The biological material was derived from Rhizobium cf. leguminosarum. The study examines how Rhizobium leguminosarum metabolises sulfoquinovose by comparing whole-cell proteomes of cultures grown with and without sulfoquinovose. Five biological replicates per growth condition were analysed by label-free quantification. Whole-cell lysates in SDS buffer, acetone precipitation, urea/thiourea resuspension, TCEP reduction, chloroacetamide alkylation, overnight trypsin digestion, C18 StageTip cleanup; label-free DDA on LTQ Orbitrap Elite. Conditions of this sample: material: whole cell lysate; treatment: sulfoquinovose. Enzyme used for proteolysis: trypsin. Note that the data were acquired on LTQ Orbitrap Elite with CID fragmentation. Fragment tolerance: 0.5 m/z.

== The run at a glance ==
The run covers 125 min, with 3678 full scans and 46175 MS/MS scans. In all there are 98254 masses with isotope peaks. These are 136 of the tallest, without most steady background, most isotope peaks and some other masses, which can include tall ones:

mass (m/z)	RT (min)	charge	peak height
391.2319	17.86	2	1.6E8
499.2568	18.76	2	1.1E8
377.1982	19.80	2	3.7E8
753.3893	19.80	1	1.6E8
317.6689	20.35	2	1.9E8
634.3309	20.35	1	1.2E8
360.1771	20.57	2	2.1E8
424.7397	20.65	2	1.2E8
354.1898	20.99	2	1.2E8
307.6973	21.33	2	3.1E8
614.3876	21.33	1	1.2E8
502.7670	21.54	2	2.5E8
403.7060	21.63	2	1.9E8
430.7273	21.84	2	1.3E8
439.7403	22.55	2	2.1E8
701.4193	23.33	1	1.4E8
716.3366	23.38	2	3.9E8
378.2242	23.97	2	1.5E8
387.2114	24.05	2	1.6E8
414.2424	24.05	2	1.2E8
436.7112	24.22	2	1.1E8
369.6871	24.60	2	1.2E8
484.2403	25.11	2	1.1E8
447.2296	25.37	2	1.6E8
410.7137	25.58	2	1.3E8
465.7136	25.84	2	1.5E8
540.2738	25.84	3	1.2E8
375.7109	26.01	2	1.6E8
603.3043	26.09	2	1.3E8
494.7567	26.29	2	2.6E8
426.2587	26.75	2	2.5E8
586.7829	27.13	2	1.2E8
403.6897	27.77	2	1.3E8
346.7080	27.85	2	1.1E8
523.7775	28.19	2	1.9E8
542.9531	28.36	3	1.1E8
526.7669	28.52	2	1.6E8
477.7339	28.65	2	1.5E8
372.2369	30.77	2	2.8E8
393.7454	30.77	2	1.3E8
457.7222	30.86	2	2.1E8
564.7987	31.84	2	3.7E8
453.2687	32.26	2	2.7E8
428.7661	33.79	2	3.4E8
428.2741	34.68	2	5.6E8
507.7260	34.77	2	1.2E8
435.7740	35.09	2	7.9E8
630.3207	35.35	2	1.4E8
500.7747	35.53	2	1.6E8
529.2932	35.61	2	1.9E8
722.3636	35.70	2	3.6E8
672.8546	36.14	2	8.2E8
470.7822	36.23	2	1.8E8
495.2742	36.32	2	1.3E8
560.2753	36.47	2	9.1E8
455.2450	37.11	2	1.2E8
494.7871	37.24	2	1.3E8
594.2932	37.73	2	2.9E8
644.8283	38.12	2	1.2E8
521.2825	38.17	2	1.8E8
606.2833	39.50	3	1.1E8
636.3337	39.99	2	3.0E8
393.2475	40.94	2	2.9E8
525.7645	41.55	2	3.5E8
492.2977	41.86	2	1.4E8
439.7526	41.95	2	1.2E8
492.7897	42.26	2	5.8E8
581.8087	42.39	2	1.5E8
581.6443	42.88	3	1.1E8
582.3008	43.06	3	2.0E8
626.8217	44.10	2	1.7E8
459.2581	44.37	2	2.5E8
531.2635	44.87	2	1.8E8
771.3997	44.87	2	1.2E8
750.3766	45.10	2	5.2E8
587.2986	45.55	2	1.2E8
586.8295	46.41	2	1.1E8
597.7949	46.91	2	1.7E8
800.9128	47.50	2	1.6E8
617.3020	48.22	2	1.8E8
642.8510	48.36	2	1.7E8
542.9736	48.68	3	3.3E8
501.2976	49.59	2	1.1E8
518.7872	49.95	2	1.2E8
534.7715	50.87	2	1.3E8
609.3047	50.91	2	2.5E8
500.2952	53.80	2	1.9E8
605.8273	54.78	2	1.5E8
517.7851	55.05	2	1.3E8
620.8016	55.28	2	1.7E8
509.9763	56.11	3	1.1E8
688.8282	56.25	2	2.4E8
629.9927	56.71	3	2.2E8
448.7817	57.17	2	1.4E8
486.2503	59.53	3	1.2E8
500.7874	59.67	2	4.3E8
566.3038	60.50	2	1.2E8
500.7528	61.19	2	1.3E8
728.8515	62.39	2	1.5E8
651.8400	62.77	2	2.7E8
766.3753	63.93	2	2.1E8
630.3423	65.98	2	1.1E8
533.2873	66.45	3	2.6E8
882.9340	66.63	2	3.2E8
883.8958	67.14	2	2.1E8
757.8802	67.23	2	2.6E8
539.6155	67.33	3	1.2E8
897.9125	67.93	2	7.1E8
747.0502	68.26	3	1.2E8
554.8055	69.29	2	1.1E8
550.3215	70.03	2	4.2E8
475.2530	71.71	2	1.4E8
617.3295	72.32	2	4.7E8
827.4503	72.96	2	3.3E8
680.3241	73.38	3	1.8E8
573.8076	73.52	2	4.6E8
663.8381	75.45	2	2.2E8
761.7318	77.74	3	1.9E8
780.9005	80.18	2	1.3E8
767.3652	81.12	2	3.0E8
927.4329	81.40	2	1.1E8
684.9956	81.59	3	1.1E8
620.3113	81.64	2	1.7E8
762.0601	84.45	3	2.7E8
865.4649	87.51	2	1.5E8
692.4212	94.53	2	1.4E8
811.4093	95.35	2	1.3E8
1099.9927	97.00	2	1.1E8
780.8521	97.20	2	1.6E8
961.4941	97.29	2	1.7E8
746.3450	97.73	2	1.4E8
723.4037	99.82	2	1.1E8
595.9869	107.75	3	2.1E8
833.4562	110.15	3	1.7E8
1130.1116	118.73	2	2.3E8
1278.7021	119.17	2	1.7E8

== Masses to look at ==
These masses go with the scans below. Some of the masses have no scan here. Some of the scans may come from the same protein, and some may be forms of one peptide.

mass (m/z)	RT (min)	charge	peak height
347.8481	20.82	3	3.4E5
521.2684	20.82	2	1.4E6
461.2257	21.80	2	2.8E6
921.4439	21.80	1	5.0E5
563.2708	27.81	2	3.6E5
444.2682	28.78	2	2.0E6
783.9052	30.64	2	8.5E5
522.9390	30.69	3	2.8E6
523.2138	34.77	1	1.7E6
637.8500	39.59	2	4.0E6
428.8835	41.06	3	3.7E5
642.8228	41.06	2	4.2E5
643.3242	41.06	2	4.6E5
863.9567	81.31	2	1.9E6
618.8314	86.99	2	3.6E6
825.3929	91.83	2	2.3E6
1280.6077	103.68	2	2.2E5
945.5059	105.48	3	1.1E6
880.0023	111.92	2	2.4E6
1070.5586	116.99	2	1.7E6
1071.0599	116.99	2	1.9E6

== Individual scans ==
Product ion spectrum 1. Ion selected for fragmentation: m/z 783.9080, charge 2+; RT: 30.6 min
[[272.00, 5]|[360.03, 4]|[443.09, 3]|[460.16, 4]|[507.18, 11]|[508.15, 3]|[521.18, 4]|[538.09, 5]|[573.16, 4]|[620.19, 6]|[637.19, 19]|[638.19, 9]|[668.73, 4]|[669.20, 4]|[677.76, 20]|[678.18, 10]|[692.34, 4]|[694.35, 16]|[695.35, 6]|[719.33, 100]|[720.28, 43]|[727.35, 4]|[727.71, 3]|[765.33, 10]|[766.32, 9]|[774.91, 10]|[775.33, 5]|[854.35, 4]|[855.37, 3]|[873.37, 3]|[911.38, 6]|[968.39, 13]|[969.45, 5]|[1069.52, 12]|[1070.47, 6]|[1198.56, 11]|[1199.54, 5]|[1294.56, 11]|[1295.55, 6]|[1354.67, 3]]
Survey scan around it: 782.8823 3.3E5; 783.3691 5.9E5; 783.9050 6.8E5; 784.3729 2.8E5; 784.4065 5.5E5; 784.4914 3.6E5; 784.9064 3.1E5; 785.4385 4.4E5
Top candidate: IVGVETGGC(+57.02)PHTAIR [99%]
Protein: Urease accessory protein UreG (ureG, A0A179BA15, Rhizobium leguminosarum)
Identified fragments: {"y13 2+": 677.76, "y6": 694.35, "y9": 968.39, "y10": 1069.52, "y11": 1198.56, "parent-H2O 2+": 774.91, "y10 13C": 1070.47, "y8": 911.38, "y11 13C": 1199.54, "y9 13C": 969.45, "y7": 854.35, "y4": 460.16, "y14 2+": 727.35, "b9": 873.37, "y13": 1354.67}

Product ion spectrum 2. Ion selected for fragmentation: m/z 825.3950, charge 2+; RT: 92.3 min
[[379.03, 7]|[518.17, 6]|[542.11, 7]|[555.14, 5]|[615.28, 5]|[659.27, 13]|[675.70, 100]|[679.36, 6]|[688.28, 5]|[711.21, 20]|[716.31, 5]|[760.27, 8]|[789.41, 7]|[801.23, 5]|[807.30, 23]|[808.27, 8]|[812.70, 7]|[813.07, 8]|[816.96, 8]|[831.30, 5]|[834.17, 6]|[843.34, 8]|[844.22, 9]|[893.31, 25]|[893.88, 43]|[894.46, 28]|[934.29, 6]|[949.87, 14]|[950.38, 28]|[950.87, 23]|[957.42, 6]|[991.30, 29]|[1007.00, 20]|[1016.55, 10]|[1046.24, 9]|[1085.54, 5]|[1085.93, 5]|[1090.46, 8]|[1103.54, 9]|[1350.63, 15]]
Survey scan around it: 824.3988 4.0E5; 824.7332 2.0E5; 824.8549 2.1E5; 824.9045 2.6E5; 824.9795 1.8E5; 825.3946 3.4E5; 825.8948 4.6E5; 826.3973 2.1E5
Top candidate: DLAPYVGADLDVMDR [90%]
Protein: Urease accessory protein UreG (ureG, A0A179BA15, Rhizobium leguminosarum)
Identified fragments: {"y12 2+": 675.70, "y9": 991.30, "y13 2+": 711.21, "y12": 1350.63, "b6": 659.27, "y10": 1090.46, "b4-H2O": 379.03, "b5-H2O": 542.11, "y8": 934.29, "a7": 688.28, "b7": 716.31}

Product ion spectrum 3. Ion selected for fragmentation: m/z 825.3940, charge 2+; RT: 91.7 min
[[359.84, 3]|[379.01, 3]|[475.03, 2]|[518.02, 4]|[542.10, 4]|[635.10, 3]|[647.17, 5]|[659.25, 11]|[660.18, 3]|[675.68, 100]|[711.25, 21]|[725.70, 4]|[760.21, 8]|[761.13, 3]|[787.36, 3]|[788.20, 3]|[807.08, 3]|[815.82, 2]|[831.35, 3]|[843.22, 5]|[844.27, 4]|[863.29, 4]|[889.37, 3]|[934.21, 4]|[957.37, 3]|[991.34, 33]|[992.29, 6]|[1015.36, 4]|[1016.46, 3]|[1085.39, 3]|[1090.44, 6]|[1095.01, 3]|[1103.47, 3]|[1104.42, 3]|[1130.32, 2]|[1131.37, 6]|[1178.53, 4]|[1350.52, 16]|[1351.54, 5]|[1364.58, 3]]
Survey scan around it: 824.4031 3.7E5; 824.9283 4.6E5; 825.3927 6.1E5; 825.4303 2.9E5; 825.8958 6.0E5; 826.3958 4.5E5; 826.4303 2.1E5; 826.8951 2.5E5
Same precursor as scan 2. The peaks in common include scan 2's b6, y9, y10, y12, y12 2+ and y13 2+.
Top candidate: DLAPYVGADLDVMDR [99%]
Protein: Urease accessory protein UreG (ureG, A0A179BA15, Rhizobium leguminosarum)
Identified fragments: {"y12 2+": 675.68, "y9": 991.34, "y13 2+": 711.25, "y12": 1350.52, "b6": 659.25, "y10": 1090.44, "y9 13C": 992.29, "y12 13C": 1351.54, "b10": 1015.36, "y7": 863.29, "b5-H2O": 542.10, "b8": 787.36, "b6 13C": 660.18, "y5": 635.10, "b4-H2O": 379.01, "b11": 1130.32}

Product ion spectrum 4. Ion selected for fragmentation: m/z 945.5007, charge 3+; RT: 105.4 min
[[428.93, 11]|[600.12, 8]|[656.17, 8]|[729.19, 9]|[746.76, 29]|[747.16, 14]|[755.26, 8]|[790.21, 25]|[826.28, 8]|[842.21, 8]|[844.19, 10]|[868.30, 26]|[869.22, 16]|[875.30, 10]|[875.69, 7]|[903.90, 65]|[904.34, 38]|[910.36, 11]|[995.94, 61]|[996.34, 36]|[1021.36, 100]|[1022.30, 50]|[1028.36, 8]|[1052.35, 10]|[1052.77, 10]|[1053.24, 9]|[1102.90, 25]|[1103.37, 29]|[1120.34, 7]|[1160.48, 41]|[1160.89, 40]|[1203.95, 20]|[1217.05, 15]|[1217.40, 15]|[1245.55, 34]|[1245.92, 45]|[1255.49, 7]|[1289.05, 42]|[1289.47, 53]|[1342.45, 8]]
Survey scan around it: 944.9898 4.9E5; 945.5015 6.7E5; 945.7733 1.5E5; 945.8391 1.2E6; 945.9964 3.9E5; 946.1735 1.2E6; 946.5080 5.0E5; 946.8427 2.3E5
Top candidate: TGVSGLDTILAGGLSPGHVFLLEGNPGAGK [99%]
Protein: non-specific serine/threonine protein kinase (HLI17_26005, A0A7Y2R9H8, Rhizobium laguerreae)
Identified fragments: {"y19 2+": 903.90, "y21 2+": 995.94, "y27 2+": 1289.47, "y26 2+": 1245.92, "y24 2+": 1160.48, "y23 2+": 1103.37, "y15 2+": 746.76, "y16 2+": 790.21, "b25 2+": 1203.95, "y25 2+": 1217.40, "y18 2+": 875.30, "y22 2+": 1052.77, "b9": 844.19, "y8": 729.19, "b11": 1028.36, "y7": 600.12, "y9": 842.21, "b15": 1342.45, "b14": 1255.49}

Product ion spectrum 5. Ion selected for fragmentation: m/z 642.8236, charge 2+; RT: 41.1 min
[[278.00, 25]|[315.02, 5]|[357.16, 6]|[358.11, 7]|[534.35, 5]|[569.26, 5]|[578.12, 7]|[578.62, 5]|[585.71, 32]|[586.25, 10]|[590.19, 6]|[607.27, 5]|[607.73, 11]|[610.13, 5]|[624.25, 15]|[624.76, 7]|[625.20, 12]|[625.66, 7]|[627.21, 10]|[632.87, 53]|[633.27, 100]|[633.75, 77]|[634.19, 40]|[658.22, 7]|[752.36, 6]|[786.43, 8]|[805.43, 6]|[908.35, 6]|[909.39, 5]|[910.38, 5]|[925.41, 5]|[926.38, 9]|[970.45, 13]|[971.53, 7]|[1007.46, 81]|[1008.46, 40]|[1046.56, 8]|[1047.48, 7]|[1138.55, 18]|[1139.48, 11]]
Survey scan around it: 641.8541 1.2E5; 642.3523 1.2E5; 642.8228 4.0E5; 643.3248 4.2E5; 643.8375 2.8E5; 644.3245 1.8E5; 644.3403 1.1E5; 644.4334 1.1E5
Top candidate: ASRPFVFSDMK [99%]
Protein: Urease accessory protein UreG (ureG, A0A179BA15, Rhizobium leguminosarum)
Identified fragments: {"b9": 1007.46, "parent-H2O 2+": 633.75, "b9 13C": 1008.46, "y2": 278.00, "b10": 1138.55, "y8": 970.45, "b10 13C": 1139.48, "y10 2+": 607.73, "y5": 627.21, "y8 13C": 971.53, "b6": 658.22, "b7": 805.43, "y5-NH3": 610.13, "b3": 315.02}

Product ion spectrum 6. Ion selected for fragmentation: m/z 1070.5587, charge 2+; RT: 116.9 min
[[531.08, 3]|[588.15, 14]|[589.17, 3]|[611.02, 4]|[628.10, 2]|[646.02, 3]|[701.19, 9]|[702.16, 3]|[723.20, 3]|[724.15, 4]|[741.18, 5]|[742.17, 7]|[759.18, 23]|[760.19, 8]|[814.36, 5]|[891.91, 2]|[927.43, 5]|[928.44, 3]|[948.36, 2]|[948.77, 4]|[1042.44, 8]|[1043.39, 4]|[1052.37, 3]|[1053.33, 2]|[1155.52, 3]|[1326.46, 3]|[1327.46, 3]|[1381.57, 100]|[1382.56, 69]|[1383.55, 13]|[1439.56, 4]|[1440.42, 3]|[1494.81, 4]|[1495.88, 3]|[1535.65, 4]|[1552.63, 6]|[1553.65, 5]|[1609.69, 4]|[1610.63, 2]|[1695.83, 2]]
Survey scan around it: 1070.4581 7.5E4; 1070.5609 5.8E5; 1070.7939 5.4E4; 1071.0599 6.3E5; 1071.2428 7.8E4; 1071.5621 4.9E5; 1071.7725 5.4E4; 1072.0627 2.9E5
Top candidate: DELSSNIPELDLLLGGGLER [99%]
Protein: non-specific serine/threonine protein kinase (HLI17_26005, A0A7Y2R9H8, Rhizobium laguerreae)
Identified fragments: {"y13": 1381.57, "y13 13C": 1382.56, "b7": 759.18, "y6": 588.15, "y7": 701.19, "y10": 1042.44, "b7 13C": 760.19, "b7-NH3": 742.17, "b14": 1552.63, "b14 13C": 1553.65, "b7-H2O": 741.18, "y8": 814.36, "y9": 927.43, "b15": 1609.69, "y14": 1494.81, "b13": 1439.56, "b14-NH3": 1535.65, "y10 13C": 1043.39, "y7 13C": 702.16, "b13 13C": 1440.42, "y11": 1155.52, "b12": 1326.46, "y5": 531.08, "y6 13C": 589.17, "y14 13C": 1495.88, "b12 13C": 1327.46, "b6": 646.02, "y9 13C": 928.44, "y17 2+": 891.91, "y18 2+": 948.36, "b6-H2O": 628.10, "b15 13C": 1610.63, "y16": 1695.83}

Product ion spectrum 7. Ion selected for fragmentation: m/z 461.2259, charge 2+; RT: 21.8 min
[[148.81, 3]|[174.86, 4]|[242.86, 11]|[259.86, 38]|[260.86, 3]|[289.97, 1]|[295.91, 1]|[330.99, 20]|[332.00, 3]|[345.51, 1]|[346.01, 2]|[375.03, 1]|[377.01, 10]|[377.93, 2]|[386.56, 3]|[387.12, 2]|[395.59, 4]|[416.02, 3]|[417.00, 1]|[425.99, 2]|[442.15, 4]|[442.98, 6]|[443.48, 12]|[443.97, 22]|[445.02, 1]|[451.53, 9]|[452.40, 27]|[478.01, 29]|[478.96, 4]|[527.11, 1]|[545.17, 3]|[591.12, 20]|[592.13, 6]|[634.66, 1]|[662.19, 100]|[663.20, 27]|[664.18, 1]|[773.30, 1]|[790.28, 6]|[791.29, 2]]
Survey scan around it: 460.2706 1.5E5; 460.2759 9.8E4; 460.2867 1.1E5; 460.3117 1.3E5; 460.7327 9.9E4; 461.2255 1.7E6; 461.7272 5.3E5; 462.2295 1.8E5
Top candidate: MQALTSDR [99%]
Protein: Urease accessory protein UreG (ureG, A0A179BA15, Rhizobium leguminosarum)
Identified fragments: {"y6": 662.19, "b2": 259.86, "y4": 478.01, "y6 13C": 663.20, "b4": 443.97, "y5": 591.12, "b3": 330.99, "b2-NH3": 242.86, "y3": 377.01, "y5 13C": 592.13, "y7": 790.28, "y4 13C": 478.96, "y7 2+": 395.59, "y1": 174.86, "a4": 416.02, "b5": 545.17, "y7-H2O 2+": 386.56, "b4-H2O": 425.99, "y7 13C": 791.29, "y3 13C": 377.93, "b5-H2O": 527.11, "b4 13C": 445.02, "y2": 289.97}

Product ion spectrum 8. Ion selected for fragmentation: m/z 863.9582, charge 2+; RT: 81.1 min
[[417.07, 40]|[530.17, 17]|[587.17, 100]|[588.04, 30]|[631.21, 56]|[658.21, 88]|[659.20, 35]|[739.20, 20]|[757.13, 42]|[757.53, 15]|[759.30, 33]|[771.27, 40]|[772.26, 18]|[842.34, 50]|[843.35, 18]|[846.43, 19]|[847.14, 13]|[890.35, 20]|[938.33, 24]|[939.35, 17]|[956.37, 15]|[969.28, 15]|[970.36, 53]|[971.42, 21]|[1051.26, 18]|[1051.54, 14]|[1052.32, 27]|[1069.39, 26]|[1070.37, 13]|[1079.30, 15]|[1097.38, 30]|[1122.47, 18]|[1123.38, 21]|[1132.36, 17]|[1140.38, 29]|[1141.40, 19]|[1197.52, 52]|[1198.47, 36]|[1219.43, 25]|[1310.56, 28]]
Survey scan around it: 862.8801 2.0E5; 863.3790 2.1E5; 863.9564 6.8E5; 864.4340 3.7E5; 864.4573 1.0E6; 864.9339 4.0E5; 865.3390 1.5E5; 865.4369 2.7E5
Top candidate: EDATINLQAIAGLNQR [99%]
Protein: Urease accessory protein UreG (ureG, A0A179BA15, Rhizobium leguminosarum)
Identified fragments: {"y5": 587.17, "y6": 658.21, "y9": 970.36, "y11": 1197.52, "y8": 842.34, "b7": 757.13, "y7": 771.27, "y3": 417.07, "y11 13C": 1198.47, "y6 13C": 659.20, "y5 13C": 588.04, "b11": 1140.38, "b13 or y12": 1310.56, "b10-NH3": 1052.32, "b10": 1069.39, "b9-H2O": 938.33, "b11-NH3": 1123.38, "y9 13C": 971.42, "b7-H2O": 739.20, "b11 13C": 1141.40, "y8 13C": 843.35, "b11-H2O": 1122.47, "y7 13C": 772.26, "b9-H2O 13C": 939.35, "y4 or b5": 530.17, "b9": 956.37, "b10 13C": 1070.37}

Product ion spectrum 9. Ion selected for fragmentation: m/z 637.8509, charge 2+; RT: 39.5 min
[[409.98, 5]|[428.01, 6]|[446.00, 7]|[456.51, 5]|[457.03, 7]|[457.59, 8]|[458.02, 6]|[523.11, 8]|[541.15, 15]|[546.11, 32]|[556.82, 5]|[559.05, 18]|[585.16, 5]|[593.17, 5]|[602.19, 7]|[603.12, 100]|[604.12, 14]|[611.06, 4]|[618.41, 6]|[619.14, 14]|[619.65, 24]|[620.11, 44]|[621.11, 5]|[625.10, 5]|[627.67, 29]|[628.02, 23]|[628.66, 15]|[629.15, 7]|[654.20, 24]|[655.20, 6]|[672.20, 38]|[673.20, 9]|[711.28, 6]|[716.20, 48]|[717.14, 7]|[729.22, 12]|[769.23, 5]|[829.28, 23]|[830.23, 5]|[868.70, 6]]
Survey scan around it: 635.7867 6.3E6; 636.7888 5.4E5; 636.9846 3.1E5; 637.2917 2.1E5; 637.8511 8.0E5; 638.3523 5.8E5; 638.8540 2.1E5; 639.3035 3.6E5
Top candidate: GSSTLILGPSGTGK [90%]
Protein: non-specific serine/threonine protein kinase (HLI17_26005, A0A7Y2R9H8, Rhizobium laguerreae)
Identified fragments: {"y7": 603.12, "y8": 716.20, "b7": 672.20, "y6": 546.11, "b7-H2O": 654.20, "y9": 829.28, "b6": 559.05, "b6-H2O": 541.15, "y7 13C": 604.12, "b8": 729.22, "b7 13C": 673.20, "y8 13C": 717.14, "b5": 446.00, "b8-H2O": 711.28, "b5-H2O": 428.01, "b7-H2O 13C": 655.20, "y7-H2O": 585.16, "y9 13C": 830.23}

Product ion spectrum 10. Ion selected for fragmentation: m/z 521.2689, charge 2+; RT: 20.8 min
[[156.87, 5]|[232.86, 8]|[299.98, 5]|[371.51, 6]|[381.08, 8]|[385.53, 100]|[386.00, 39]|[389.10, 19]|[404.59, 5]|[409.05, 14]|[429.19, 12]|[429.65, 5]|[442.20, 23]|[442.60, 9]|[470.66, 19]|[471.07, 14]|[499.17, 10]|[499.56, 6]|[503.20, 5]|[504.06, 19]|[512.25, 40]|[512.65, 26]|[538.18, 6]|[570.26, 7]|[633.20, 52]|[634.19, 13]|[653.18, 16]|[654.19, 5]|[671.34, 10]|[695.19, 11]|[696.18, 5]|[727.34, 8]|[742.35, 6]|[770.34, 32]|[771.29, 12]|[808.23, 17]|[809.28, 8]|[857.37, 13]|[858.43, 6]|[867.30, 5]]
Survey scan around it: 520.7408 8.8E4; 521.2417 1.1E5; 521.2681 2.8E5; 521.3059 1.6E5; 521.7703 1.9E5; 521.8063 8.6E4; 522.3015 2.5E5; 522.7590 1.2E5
Top candidate: TGLHEDTIR [99%]
Protein: non-specific serine/threonine protein kinase (HLI17_26005, A0A7Y2R9H8, Rhizobium laguerreae)
Identified fragments: {"y6 2+": 385.53, "y5": 633.20, "parent-H2O 2+": 512.25, "y6": 770.34, "y7 2+": 442.20, "y3": 389.10, "y8 2+": 470.66, "y4": 504.06, "b6": 653.18, "b4": 409.05, "y5 13C": 634.19, "y6 13C": 771.29, "a4": 381.08, "b5": 538.18, "b8": 867.30, "b6 13C": 654.19}

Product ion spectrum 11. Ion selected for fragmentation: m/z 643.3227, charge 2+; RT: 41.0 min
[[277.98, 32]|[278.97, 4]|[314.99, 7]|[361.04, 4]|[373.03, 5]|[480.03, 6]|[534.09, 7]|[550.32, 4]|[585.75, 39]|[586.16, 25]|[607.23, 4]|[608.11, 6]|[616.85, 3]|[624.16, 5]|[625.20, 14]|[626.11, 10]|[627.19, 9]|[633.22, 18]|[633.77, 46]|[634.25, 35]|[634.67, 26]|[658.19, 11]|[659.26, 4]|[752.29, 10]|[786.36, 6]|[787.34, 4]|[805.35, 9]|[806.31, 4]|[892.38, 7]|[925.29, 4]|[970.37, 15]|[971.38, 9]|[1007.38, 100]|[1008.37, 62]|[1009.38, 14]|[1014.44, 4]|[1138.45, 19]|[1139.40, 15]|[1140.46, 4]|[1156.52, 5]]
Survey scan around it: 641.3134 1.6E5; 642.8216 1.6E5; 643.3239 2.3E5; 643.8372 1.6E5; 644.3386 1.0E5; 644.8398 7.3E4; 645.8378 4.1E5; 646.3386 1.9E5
Top candidate: ASRPFVFSDMK at M+1 [99%]
Protein: Urease accessory protein UreG (ureG, A0A179BA15, Rhizobium leguminosarum)
Identified fragments: {"b9": 1007.38, "b9 13C": 1008.37, "parent-H2O 2+": 633.77, "y2": 277.98, "b10": 1138.45, "b10 13C": 1139.40, "y8": 970.37, "b6": 658.19, "b7": 805.35, "y5": 627.19, "y8 13C": 971.38, "b3": 314.99, "b8": 892.38, "y4": 480.03, "b6 13C": 659.26, "y10 2+": 607.23, "b7 13C": 806.31}

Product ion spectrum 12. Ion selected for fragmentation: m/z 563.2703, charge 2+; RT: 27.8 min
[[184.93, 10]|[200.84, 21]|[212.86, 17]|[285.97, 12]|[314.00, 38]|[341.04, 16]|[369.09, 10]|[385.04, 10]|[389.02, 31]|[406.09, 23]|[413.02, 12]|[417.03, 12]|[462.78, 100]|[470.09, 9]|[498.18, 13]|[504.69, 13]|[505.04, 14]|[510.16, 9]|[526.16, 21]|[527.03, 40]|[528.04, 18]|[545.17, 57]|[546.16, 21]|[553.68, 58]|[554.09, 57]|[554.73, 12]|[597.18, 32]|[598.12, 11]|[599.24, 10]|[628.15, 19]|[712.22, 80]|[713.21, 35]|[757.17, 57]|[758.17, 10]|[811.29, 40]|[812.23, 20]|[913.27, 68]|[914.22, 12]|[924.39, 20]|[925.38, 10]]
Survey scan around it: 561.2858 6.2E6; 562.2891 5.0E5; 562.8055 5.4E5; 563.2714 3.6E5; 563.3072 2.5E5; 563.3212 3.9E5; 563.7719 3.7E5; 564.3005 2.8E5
Against scan 1, the neutral mass is about 441.28 Da lighter. Shifted by that mass: scan 1's y7 to 413.02 (y3 here), y8 to 470.09 (y4 here), y9 to 527.03 (y5 here), y10 to 628.15 (y6 here), y11 to 757.17 (y7 here).
Top candidate: IVGVETGGC(+57.02)PH [99%]
Protein: Urease accessory protein UreG (ureG, A0A179BA15, Rhizobium leguminosarum)
Identified fragments: {"y9": 913.27, "parent-H2O 2+": 554.09, "y7": 757.17, "y5": 527.03, "y6": 628.15, "y5 13C": 528.04, "b5": 498.18, "y9 13C": 914.22, "y3": 413.02, "b6": 599.24, "b4": 369.09, "y7 13C": 758.17, "y4": 470.09}

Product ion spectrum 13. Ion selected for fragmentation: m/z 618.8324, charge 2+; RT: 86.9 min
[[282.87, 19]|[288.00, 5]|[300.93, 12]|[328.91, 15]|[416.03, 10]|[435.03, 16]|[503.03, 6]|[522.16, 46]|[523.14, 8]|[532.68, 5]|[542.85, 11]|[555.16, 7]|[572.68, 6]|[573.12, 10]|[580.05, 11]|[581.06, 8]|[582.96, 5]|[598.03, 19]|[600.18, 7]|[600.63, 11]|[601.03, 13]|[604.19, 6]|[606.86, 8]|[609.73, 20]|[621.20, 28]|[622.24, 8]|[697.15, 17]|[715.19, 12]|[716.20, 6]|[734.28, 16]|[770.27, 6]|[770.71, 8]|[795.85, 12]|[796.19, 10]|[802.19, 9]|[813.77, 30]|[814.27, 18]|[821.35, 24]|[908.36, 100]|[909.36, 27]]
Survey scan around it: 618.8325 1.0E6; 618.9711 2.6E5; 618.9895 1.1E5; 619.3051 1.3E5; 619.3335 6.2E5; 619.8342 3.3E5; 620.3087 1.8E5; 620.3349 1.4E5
Top candidate: GDGVSSIVSFLR [99%]
Protein: Urease accessory protein UreG (ureG, A0A179BA15, Rhizobium leguminosarum)
Identified fragments: {"y8": 908.36, "y4": 522.16, "y5": 621.20, "y8 13C": 909.36, "y7": 821.35, "parent-H2O 2+": 609.73, "b7-H2O": 598.03, "b8-H2O": 697.15, "y3": 435.03, "y6": 734.28, "b4": 328.91, "b8": 715.19, "a4": 300.93, "b5": 416.03, "b9": 802.19, "y5 13C": 622.24, "y4 13C": 523.14, "b6": 503.03, "y5-NH3": 604.19, "y2": 288.00, "y10 2+": 532.68}

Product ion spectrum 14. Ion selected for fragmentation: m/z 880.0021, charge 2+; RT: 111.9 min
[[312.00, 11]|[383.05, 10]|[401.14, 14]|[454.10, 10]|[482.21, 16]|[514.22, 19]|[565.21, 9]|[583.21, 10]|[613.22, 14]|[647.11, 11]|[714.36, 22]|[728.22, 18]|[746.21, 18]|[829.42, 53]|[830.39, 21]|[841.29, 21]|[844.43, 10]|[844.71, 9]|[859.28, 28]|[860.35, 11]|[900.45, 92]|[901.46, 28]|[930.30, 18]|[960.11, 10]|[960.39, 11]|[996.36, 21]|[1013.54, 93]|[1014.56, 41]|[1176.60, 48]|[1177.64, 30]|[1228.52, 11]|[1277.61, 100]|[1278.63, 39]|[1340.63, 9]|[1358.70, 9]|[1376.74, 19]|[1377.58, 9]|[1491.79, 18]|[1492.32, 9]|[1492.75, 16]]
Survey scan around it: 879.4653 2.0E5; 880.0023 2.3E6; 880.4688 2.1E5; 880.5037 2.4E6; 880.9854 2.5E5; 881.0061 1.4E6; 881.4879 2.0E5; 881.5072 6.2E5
Top candidate: APVDVTYLADTVILLR [99%]
Protein: non-specific serine/threonine protein kinase (HLI17_26005, A0A7Y2R9H8, Rhizobium laguerreae)
Identified fragments: {"y11": 1277.61, "y9": 1013.54, "y8": 900.45, "y7": 829.42, "y10": 1176.60, "y9 13C": 1014.56, "y11 13C": 1278.63, "y10 13C": 1177.64, "b8": 859.28, "y8 13C": 901.46, "y6": 714.36, "y7 13C": 830.39, "b8-H2O": 841.29, "y4": 514.22, "y12": 1376.74, "y13": 1491.79, "b7-H2O": 728.22, "b7": 746.21, "b9": 930.30, "b5": 482.21, "y3": 401.14, "y5": 613.22, "b8 13C": 860.35, "b4": 383.05, "b6": 583.21, "y15 2+": 844.43, "a5": 454.10, "b6-H2O": 565.21, "b13-H2O": 1340.63, "y12-H2O or b13": 1358.70, "y12 13C": 1377.58}

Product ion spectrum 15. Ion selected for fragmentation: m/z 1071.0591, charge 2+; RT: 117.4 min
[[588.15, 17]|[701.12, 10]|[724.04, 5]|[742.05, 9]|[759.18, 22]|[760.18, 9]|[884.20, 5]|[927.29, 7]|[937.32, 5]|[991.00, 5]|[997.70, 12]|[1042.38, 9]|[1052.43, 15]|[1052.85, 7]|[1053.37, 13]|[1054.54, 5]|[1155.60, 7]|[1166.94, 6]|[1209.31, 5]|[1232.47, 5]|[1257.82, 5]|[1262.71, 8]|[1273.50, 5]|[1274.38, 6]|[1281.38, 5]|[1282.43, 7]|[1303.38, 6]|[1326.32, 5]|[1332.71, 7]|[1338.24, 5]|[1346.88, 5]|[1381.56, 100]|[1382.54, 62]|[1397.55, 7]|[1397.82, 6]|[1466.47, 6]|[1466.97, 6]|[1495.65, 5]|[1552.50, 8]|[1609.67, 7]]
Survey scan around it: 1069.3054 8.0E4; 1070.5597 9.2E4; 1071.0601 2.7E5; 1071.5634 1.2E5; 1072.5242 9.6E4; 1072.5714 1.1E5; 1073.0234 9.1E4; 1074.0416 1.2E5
Top candidate: DELSSNIPELDLLLGGGLER at M+1 [85%] / another sequence or form [15%]
Protein: non-specific serine/threonine protein kinase (HLI17_26005, A0A7Y2R9H8, Rhizobium laguerreae)
Identified fragments: {"y13": 1381.56, "y13 13C": 1382.54, "b7": 759.18, "y6": 588.15, "y7": 701.12, "b7-NH3": 742.05, "b7 13C": 760.18, "y10": 1042.38, "b14": 1552.50, "y11": 1155.60, "y9": 927.29, "b15": 1609.67, "b12": 1326.32}

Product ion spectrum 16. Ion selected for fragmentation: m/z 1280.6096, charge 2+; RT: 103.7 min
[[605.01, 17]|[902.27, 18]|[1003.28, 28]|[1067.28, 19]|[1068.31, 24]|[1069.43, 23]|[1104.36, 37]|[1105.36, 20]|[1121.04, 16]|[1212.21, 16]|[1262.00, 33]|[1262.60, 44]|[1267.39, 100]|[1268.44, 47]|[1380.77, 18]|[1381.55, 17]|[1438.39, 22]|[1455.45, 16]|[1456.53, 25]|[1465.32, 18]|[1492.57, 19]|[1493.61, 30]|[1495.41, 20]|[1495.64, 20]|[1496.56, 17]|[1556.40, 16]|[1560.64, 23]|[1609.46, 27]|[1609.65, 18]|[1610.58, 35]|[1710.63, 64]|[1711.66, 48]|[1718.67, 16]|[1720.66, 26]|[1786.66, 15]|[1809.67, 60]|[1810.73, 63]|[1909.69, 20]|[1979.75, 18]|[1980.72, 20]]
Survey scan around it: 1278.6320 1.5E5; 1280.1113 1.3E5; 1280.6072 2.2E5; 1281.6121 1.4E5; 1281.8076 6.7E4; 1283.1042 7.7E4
Top candidate: DDYSVAVVTNDIYTTEDAEALVR at M+1 [98%]
Protein: Urease accessory protein UreG (ureG, A0A179BA15, Rhizobium leguminosarum)
Identified fragments: {"y11": 1267.39, "y15": 1710.63, "y16 13C": 1810.73, "y16": 1809.67, "y15 13C": 1711.66, "y11 13C": 1268.44, "y10": 1104.36, "y9": 1003.28, "y14": 1609.46, "b13-NH3": 1438.39, "y18 13C": 1980.72, "y13": 1495.41, "y10 13C": 1105.36, "y18": 1979.75, "y8": 902.27, "b13": 1455.45, "b14": 1556.40, "b16": 1786.66}

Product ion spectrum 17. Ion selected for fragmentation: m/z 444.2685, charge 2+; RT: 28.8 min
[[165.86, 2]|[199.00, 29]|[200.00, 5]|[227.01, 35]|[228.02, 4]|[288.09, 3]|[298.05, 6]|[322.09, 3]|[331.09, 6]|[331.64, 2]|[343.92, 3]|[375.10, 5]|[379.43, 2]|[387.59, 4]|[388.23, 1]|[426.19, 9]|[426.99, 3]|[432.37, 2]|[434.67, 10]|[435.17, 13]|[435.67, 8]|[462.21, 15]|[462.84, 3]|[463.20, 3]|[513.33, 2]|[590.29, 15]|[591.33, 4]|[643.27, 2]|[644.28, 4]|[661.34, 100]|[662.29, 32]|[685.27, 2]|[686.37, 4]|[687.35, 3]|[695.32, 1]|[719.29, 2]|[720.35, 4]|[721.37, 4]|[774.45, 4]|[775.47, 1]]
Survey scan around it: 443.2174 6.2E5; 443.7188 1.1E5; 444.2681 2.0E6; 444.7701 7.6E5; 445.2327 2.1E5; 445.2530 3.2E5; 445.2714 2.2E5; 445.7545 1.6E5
Top candidate: LLAQSSLR [95%]
Protein: non-specific serine/threonine protein kinase (HLI17_26005, A0A7Y2R9H8, Rhizobium laguerreae)
Identified fragments: {"y6": 661.34, "b2": 227.01, "y6 13C": 662.29, "a2": 199.00, "y4": 462.21, "y5": 590.29, "parent-H2O 2+": 435.17, "b4": 426.19, "b3": 298.05, "y6 2+": 331.09, "y3": 375.10, "y6-NH3": 644.28, "y7": 774.45, "y5 13C": 591.33, "y2": 288.09, "b5": 513.33, "b7-H2O": 695.32, "y7 13C": 775.47}

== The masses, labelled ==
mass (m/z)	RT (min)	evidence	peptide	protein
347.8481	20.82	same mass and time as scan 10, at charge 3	TGLHEDTIR	non-specific serine/threonine protein kinase (A0A7Y2R9H8)
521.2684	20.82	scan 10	TGLHEDTIR	non-specific serine/threonine protein kinase (A0A7Y2R9H8)
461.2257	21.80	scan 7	MQALTSDR	ureG
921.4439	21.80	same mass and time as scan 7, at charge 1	MQALTSDR	ureG
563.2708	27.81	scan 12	IVGVETGGC(+57.02)PH	ureG
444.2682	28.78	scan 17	LLAQSSLR	non-specific serine/threonine protein kinase (A0A7Y2R9H8)
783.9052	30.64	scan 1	IVGVETGGC(+57.02)PHTAIR	ureG
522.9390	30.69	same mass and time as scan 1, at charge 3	IVGVETGGC(+57.02)PHTAIR	ureG
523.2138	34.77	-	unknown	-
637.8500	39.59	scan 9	GSSTLILGPSGTGK	non-specific serine/threonine protein kinase (A0A7Y2R9H8)
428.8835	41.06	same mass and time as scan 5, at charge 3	ASRPFVFSDMK	ureG
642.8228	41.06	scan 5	ASRPFVFSDMK	ureG
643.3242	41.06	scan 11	ASRPFVFSDMK at M+1	ureG
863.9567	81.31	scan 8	EDATINLQAIAGLNQR	ureG
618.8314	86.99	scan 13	GDGVSSIVSFLR	ureG
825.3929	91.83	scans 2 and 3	DLAPYVGADLDVMDR	ureG
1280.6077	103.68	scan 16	DDYSVAVVTNDIYTTEDAEALVR at M+1	ureG
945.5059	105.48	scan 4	TGVSGLDTILAGGLSPGHVFLLEGNPGAGK	non-specific serine/threonine protein kinase (A0A7Y2R9H8)
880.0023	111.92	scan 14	APVDVTYLADTVILLR	non-specific serine/threonine protein kinase (A0A7Y2R9H8)
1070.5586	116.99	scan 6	DELSSNIPELDLLLGGGLER	non-specific serine/threonine protein kinase (A0A7Y2R9H8)
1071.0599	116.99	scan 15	DELSSNIPELDLLLGGGLER at M+1	non-specific serine/threonine protein kinase (A0A7Y2R9H8)

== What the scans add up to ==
- Scans 1, 2, 3, 5, 7, 8, 11, 12, 13 and 16: 8 peptides of Urease accessory protein UreG (ureG, A0A179BA15, Rhizobium leguminosarum). These scans cover residues 33-94, 154-168, 175-185 and 187-198 of its 203 residues.
- Scans 4, 6, 9, 10, 14, 15 and 17: 6 peptides of non-specific serine/threonine protein kinase (HLI17_26005, A0A7Y2R9H8, Rhizobium laguerreae). These scans cover residues 12-41, 143-150, 250-283, 415-430 and 449-457 of its 503 residues.